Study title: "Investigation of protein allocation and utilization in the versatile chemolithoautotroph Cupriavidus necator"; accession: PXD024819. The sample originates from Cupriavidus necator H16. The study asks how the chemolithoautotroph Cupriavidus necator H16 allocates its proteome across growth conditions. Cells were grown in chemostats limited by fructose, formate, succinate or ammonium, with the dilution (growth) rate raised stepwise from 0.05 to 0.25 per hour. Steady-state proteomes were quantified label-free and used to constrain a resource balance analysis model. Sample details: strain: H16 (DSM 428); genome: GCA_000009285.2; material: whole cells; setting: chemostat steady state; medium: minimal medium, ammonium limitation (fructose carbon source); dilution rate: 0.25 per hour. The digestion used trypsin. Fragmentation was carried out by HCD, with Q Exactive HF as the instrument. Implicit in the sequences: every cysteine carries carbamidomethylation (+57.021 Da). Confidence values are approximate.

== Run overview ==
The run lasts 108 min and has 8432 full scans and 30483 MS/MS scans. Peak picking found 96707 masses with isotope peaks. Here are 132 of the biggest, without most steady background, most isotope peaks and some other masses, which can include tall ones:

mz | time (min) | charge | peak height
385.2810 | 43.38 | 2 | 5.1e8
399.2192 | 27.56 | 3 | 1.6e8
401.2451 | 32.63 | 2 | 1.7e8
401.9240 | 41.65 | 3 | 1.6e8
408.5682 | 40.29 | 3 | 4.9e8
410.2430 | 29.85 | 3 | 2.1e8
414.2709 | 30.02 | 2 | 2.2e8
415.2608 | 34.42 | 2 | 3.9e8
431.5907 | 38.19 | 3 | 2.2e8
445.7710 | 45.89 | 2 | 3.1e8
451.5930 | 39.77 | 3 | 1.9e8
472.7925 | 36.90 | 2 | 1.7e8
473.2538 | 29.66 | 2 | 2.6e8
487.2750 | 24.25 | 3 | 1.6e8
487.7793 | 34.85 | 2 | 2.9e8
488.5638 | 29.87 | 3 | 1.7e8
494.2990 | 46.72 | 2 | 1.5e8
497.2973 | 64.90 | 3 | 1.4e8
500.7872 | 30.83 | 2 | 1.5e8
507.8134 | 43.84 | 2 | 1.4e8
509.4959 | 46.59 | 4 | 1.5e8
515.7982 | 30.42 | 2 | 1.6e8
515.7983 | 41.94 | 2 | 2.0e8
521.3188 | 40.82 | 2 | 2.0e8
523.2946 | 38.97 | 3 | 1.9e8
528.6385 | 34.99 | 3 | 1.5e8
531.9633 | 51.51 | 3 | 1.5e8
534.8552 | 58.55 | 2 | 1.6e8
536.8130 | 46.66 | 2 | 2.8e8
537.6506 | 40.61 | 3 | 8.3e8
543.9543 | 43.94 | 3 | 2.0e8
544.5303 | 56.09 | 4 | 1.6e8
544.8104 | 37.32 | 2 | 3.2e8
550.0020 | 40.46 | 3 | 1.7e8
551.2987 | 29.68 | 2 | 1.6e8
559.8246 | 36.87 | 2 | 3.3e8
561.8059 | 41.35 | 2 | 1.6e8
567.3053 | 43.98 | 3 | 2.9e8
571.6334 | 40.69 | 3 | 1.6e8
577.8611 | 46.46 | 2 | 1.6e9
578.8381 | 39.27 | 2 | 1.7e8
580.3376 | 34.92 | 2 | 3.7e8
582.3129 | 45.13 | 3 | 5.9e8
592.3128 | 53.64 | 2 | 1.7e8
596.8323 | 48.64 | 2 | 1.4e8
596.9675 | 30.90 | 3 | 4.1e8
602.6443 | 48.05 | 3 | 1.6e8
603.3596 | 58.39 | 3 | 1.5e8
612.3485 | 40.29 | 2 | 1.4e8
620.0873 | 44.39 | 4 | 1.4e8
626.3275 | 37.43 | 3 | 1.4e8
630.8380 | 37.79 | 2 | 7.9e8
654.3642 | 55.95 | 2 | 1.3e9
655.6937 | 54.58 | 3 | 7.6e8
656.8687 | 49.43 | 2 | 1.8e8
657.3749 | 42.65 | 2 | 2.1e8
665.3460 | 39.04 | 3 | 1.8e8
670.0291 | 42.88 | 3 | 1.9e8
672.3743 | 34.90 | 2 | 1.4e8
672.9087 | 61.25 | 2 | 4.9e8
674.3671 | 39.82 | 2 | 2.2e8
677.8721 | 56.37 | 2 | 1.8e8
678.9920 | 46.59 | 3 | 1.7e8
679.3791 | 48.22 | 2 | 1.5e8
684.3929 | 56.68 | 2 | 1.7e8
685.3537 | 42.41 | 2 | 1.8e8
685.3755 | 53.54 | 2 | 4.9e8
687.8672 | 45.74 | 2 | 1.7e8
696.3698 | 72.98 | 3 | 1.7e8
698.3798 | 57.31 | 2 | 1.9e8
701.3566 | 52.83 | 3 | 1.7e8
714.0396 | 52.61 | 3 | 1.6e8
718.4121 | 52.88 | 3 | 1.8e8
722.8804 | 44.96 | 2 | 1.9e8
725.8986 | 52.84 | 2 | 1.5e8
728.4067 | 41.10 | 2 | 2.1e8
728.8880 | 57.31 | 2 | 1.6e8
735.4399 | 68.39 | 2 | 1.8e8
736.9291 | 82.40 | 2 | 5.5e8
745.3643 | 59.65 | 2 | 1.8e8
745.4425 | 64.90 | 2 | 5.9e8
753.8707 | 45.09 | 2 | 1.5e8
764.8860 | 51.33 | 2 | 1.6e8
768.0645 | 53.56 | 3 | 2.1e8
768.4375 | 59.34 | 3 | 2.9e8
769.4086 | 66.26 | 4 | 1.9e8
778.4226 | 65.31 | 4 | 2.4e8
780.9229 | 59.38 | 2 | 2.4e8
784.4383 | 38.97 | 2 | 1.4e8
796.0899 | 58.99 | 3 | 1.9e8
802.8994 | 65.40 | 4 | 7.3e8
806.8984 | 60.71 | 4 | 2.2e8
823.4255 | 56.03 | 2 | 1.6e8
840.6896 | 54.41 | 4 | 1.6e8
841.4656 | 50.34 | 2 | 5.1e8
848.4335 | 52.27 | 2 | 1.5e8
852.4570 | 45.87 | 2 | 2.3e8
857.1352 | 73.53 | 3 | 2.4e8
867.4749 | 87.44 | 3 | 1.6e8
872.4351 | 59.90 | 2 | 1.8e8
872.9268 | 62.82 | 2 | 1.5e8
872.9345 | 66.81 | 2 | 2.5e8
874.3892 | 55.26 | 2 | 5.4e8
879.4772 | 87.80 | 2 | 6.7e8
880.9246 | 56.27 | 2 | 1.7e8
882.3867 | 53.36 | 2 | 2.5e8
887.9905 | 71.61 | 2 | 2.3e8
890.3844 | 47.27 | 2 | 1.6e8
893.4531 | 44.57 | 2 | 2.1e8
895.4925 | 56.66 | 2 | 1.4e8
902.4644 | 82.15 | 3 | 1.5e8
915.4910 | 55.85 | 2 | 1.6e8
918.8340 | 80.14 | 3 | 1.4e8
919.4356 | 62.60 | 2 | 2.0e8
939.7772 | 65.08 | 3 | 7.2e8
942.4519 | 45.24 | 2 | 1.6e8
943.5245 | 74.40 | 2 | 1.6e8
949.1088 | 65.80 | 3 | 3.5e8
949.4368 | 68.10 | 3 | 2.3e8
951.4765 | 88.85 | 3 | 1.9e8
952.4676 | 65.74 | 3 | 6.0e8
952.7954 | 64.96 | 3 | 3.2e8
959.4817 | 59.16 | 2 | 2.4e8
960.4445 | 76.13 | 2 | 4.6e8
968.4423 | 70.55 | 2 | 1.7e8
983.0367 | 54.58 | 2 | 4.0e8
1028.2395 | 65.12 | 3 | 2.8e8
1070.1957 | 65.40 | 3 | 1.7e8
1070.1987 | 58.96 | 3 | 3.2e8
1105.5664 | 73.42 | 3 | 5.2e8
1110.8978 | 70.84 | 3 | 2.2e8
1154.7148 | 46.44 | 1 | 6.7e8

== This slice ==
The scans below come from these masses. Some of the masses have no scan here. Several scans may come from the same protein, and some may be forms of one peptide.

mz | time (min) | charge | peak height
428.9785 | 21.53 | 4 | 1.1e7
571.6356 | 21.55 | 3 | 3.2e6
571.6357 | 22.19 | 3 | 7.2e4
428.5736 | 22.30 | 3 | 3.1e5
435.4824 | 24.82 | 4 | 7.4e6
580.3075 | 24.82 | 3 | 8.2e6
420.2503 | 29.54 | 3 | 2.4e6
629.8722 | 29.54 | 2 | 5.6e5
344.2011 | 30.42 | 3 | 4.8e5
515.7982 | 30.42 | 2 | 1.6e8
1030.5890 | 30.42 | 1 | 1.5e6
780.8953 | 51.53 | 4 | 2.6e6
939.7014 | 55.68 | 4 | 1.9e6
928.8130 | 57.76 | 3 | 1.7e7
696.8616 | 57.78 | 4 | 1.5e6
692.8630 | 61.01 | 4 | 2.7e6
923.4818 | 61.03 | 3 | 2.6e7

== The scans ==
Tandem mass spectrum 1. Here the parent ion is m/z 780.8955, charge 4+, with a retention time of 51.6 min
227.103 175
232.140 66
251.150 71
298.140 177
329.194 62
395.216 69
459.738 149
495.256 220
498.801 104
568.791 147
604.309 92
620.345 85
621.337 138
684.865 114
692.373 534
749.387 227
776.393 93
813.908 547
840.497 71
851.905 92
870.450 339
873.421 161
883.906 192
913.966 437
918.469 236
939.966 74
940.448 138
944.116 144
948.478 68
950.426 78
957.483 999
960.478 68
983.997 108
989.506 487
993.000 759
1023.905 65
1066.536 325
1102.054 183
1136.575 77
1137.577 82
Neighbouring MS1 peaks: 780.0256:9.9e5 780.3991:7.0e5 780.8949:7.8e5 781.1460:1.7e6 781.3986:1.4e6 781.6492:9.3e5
Proposed peptide: LHGLAEAPEAFASSLEEEQDRPLEVVAGR
P(correct): 99%
Close rivals: -
Assignments:
227.103 → internal-PE
232.140 → y2
251.150 → b2
298.140 → internal-EAP
395.216 → b8^2
459.738 → b9^2
495.256 → b10^2
498.801 → y9^2
568.791 → b11^2
604.309 → b12^2
620.345 → y11^2
621.337 → b6
684.865 → y12^2
692.373 → b7
749.387 → y13^2
776.393 → p-18^4
813.908 → y14^2
840.497 → y8
870.450 → y15^2
913.966 → y16^2
918.469 → b9
948.478 → y17-18^2
957.483 → y17^2
983.997 → y18-18^2
989.506 → b10
993.000 → y18^2
1066.536 → y19^2
1102.054 → y20^2
1136.575 → b11
1137.577 → b11+i

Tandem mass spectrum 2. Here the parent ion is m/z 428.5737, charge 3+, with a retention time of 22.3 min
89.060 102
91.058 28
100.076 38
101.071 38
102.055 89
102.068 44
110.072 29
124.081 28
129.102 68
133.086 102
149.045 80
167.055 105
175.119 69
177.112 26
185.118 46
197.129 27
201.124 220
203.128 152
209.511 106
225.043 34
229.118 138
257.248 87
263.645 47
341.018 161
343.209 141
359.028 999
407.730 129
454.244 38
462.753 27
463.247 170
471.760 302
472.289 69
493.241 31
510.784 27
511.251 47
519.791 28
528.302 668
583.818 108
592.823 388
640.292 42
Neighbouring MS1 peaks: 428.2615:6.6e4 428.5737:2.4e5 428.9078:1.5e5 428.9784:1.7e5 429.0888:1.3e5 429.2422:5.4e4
Proposed peptide: VEIQEGRPLSR
P(correct): 99%
Close rivals: -
Assignments:
101.071 → immonium Q
102.055 → immonium E
175.119 → y1
201.124 → a2
229.118 → b2
343.209 → y6^2
407.730 → y7^2
462.753 → y8-18^2
463.247 → y8-17^2
471.760 → y8^2
472.289 → y4
519.791 → y9-17^2
528.302 → y9^2
583.818 → y10-18^2
592.823 → y10^2

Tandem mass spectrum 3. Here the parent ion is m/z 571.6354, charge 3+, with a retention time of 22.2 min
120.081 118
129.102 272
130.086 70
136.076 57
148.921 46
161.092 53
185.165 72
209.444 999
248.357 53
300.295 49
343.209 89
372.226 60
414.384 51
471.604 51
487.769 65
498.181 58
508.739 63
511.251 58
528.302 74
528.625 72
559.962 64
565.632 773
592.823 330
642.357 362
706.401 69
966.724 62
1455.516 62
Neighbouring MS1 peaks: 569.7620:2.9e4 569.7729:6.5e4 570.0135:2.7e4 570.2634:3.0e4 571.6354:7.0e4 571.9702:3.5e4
Against scan 2, the neutral mass is about 429.19 Da heavier. The peaks in common include that scan's y6^2, y9^2 and y10^2.
Proposed peptide: EGDKVEIQEGRPLSR
P(correct): 90%
Close rivals: -
Assignments:
343.209 → y6^2
511.251 → b5-18
528.302 → y9^2
528.625 → y14^3
565.632 → p-18^3
592.823 → y10^2
642.357 → y11^2
706.401 → y12^2

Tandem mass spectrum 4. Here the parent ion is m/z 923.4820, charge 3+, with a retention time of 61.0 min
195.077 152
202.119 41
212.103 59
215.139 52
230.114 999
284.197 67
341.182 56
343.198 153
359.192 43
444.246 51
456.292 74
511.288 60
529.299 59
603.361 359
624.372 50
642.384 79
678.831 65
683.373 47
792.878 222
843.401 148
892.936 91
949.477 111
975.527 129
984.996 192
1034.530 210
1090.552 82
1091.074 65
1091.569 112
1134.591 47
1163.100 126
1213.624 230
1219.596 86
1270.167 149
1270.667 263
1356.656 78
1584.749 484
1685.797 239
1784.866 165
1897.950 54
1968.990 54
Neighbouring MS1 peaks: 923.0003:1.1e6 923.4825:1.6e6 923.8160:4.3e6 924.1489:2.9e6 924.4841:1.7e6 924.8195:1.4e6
Proposed peptide: TQITGSIVAIVTPMHEDGSLDFPALR
P(correct): 99%
Close rivals: -
Assignments:
202.119 → a2
212.103 → b2-18
215.139 → internal-IT
230.114 → b2
284.197 → internal-IVA
343.198 → b3
359.192 → internal-ITGS
444.246 → b4
456.292 → y4
603.361 → y5
678.831 → y12^2
683.373 → b7-18
792.878 → y14^2
843.401 → y15^2
892.936 → y16^2
949.477 → y17^2
975.527 → y9
984.996 → y18^2
1034.530 → y19^2
1090.552 → y10
1091.074 → y20^2
1091.569 → y20^2+i
1134.591 → y21^2
1163.100 → y22^2
1213.624 → y23^2
1219.596 → y11
1270.167 → y24^2
1270.667 → y24^2+i
1356.656 → y12
1584.749 → y14
1685.797 → y15
1784.866 → y16
1897.950 → y17
1968.990 → y18

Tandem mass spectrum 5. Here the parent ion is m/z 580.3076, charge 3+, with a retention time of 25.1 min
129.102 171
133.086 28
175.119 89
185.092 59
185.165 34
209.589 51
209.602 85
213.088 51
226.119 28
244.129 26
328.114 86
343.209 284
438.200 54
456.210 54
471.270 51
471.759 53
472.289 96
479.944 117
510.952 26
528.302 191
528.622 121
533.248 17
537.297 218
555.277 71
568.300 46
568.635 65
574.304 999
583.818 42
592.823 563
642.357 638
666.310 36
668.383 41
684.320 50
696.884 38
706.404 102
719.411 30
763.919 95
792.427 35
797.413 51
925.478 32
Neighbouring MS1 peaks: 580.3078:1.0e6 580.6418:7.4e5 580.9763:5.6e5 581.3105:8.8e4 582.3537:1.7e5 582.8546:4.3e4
Against scan 3, the neutral mass is about 26.02 Da heavier. The peaks in common include that scan's y6^2, y9^2, y10^2, y11^2, y12^2 and y14^3.
Proposed peptide: [Delta:H(2)C(2)]-EGDKVEIQEGRPLSR
P(correct): 90%
Close rivals: -
Assignments:
175.119 → y1
185.092 → a2
213.088 → b2
244.129 → internal-DK
328.114 → b3
343.209 → y6^2
438.200 → b4-18
456.210 → b4
471.270 → y12^3
471.759 → y8^2
472.289 → y4
528.302 → y9^2
528.622 → y14^3
555.277 → b5
574.304 → p-18^3
583.818 → y10-18^2
592.823 → y10^2
642.357 → y11^2
666.310 → b6-18
668.383 → y6-17
684.320 → b6
706.404 → y12^2
763.919 → y13^2
792.427 → y14^2

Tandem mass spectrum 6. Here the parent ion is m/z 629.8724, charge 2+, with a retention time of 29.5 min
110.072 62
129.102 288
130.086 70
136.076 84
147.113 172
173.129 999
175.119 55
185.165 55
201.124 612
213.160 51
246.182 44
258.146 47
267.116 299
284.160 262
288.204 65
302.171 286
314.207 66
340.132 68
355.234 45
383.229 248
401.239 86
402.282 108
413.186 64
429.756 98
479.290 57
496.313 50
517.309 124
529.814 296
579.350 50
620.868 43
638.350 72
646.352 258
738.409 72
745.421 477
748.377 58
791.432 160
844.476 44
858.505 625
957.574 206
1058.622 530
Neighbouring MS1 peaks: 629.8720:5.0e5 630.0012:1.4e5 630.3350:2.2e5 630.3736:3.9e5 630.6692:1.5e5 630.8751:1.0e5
Proposed peptide: TVTVLVEN[Deamidated]RVK
P(correct): 99%
Close rivals: -
Assignments:
129.102 → y1-18
130.086 → y1-17
147.113 → y1
173.129 → a2
185.165 → internal-VL-28
201.124 → b2
213.160 → internal-VL
246.182 → y2
284.160 → b3-18
302.171 → b3
314.207 → internal-TVL
383.229 → b4-18
401.239 → b4
402.282 → y3
429.756 → y7^2
479.290 → y8^2
496.313 → b5-18
517.309 → y4
529.814 → y9^2
579.350 → y10^2
620.868 → p-18^2
646.352 → y5
745.421 → y6
858.505 → y7
957.574 → y8
1058.622 → y9

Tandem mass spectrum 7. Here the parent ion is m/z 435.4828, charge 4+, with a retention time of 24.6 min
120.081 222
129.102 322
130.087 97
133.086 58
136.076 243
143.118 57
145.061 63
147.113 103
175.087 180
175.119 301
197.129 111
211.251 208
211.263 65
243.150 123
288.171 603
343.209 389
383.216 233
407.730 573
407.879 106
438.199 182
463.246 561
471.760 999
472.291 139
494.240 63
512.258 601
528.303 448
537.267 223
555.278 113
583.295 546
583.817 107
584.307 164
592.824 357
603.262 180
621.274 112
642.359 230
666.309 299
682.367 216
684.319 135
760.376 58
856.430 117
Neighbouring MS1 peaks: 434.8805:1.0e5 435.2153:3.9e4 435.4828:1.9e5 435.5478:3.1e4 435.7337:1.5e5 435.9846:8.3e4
Same neutral mass as scan 5, at another charge and at about the same time. Recurring here: that scan's b6, y1, y4, y6^2, y8^2, y9^2, y10^2 and y11^2.
Proposed peptide: [Delta:H(2)C(2)]-EGDKVEIQEGRPLSR
P(correct): 80%
Close rivals: -
Assignments:
175.119 → y1
343.209 → y6^2
407.730 → y7^2
438.199 → b4-18
463.246 → y8-17^2
471.760 → y8^2
472.291 → y4
528.303 → y9^2
537.267 → b5-18
555.278 → b5
583.817 → y10-18^2
584.307 → y10-17^2
592.824 → y10^2
642.359 → y11^2
666.309 → b6-18
684.319 → b6

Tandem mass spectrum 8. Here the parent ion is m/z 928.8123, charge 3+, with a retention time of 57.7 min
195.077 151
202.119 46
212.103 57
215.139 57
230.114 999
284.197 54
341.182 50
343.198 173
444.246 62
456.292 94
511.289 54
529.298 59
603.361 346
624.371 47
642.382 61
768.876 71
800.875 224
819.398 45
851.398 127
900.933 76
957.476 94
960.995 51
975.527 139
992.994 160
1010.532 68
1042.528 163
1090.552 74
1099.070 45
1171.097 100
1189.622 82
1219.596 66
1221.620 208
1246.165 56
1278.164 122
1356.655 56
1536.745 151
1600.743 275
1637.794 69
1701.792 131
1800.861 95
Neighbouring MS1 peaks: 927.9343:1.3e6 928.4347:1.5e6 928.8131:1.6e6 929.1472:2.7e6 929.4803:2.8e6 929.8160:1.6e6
Relative to scan 4, this peptide measures about 15.99 Da heavier. Shared peaks include scan 4's b3, b4, y4, y5, y9, y10, y11 and y12. Shifted by that mass, divided by the ion's charge: that scan's y14 to 1600.743, y14^2 to 800.875, y15 to 1701.792, y15^2 to 851.398, y16 to 1800.861.
Proposed peptide: TQITGSIVAIVTPM[Oxidation]HEDGSLDFPALR
P(correct): 99%
Close rivals: -
Assignments:
202.119 → a2
212.103 → b2-18
215.139 → internal-IT
230.114 → b2
284.197 → internal-IVA
343.198 → b3
444.246 → b4
456.292 → y4
603.361 → y5
768.876 → y14-64^2
800.875 → y14^2
819.398 → y15-64^2
851.398 → y15^2
900.933 → y16^2
957.476 → y17^2
960.995 → y18-64^2
975.527 → y9
992.994 → y18^2
1010.532 → y19-64^2
1042.528 → y19^2
1090.552 → y10
1099.070 → y20^2
1171.097 → y22^2
1189.622 → y23-64^2
1219.596 → y11
1221.620 → y23^2
1246.165 → y24-64^2
1278.164 → y24^2
1356.655 → y12
1536.745 → y14-64
1600.743 → y14
1637.794 → y15-64
1701.792 → y15
1800.861 → y16

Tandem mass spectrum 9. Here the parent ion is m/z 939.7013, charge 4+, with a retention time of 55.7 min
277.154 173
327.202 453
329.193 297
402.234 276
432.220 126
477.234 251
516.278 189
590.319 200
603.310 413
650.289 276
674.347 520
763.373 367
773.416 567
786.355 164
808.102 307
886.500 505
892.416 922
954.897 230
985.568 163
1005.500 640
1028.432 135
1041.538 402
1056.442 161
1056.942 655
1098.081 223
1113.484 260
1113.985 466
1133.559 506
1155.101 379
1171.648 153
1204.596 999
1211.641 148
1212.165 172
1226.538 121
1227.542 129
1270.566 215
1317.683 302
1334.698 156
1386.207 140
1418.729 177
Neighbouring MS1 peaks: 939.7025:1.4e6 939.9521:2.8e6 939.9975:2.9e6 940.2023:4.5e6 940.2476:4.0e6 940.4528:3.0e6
Proposed peptide: none found
Part of the spectrum fits: SDKPVVVVGSM[Oxidation]RPGTALGADGALNLYDAVLVASNPASK, 4+, precursor 939.75. Ions: y4 402.234, y5 516.278, y6 603.310, y7 674.347, y8 773.416, y9 886.500, y10 985.568, y13 1334.698

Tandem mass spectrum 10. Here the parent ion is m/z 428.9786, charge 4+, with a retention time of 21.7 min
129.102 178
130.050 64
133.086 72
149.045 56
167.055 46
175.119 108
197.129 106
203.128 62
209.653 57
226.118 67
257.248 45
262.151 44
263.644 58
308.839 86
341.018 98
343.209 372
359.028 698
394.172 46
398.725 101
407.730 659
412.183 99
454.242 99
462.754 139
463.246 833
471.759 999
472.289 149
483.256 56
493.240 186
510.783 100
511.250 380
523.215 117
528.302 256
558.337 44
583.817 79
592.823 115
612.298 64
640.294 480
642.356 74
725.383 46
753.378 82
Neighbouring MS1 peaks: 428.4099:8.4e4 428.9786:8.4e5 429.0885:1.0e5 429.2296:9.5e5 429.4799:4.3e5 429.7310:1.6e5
Same neutral mass as scan 3, in a different charge state and at about the same time. Shared peaks include that scan's y6^2, y9^2, y10^2 and y11^2.
Proposed peptide: EGDKVEIQEGRPLSR
P(correct): 99%
Close rivals: -
Assignments:
175.119 → y1
262.151 → y2
343.209 → y6^2
398.725 → y7-18^2
407.730 → y7^2
412.183 → b4-18
462.754 → y8-18^2
463.246 → y8-17^2
471.759 → y8^2
472.289 → y4
511.250 → b5-18
528.302 → y9^2
583.817 → y10-18^2
592.823 → y10^2
640.294 → b6-18
642.356 → y11^2
753.378 → b7-18

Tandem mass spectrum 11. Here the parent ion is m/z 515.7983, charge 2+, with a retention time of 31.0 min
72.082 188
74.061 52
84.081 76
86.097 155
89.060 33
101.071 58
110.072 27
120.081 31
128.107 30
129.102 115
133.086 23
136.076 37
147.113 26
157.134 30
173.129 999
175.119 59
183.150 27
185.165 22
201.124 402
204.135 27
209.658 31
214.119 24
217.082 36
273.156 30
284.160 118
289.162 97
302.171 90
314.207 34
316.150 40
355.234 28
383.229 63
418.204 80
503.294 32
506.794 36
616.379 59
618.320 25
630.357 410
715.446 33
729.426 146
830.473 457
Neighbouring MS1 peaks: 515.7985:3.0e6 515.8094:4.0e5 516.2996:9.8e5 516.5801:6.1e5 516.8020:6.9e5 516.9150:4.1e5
Relative to scan 6, the neutral mass is about 228.15 Da lighter. The peaks in common include scan 6's b2 and b3. Shifted by that mass: scan 6's y4 to 289.162 (y2 here), y5 to 418.204 (y3 here), y7 to 630.357 (y5 here), y8 to 729.426 (y6 here), y9 to 830.473 (y7 here).
Proposed peptide: TVTVLVENR
P(correct): 99%
Close rivals: -
Assignments:
72.082 → immonium V
74.061 → a1
86.097 → immonium L/I
173.129 → a2
175.119 → y1
201.124 → b2
284.160 → b3-18
289.162 → y2
302.171 → b3
314.207 → internal-TVL
383.229 → b4-18
418.204 → y3
506.794 → p-18^2
630.357 → y5
729.426 → y6
830.473 → y7
Likely co-fragmented peptide: TDVVIVSAAR, 2+, precursor 515.80. Ions: b2 217.082, b3 316.150, y5 503.294, y6 616.379, y7 715.446

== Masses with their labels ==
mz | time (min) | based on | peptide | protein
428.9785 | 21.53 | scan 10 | EGDKVEIQEGRPLSR | rpsQ
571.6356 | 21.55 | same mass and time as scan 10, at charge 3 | EGDKVEIQEGRPLSR | rpsQ
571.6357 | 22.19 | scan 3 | EGDKVEIQEGRPLSR | rpsQ
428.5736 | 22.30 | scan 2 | VEIQEGRPLSR | rpsQ
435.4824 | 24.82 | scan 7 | [Delta:H(2)C(2)]-EGDKVEIQEGRPLSR (uncertain) | rpsQ, if the peptide is right
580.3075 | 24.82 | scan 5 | [Delta:H(2)C(2)]-EGDKVEIQEGRPLSR | rpsQ
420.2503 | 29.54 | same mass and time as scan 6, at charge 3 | TVTVLVEN[Deamidated]RVK | rpsQ
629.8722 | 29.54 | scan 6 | TVTVLVEN[Deamidated]RVK | rpsQ
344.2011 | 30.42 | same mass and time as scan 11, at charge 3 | TVTVLVENR | rpsQ
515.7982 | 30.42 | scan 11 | TVTVLVENR | rpsQ
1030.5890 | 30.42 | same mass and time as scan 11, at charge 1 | TVTVLVENR | rpsQ
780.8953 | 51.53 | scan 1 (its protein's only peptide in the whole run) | LHGLAEAPEAFASSLEEEQDRPLEVVAGR | Acetyltransferase (Q0K753) (rests on one peptide)
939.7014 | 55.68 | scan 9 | unlabelled | -
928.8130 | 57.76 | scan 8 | TQITGSIVAIVTPM[Oxidation]HEDGSLDFPALR | dapA
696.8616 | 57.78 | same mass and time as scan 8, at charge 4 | TQITGSIVAIVTPM[Oxidation]HEDGSLDFPALR | dapA
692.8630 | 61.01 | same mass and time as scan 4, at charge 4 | TQITGSIVAIVTPMHEDGSLDFPALR | dapA
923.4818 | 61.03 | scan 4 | TQITGSIVAIVTPMHEDGSLDFPALR | dapA

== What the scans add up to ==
- Scans 2, 3, 5, 6, 10 and 11: 4 peptides of Small ribosomal subunit protein uS17 (rpsQ, Q0K628). These scans cover residues 27-37 and 62-76 of its 92 residues. Scan 7 may belong here too.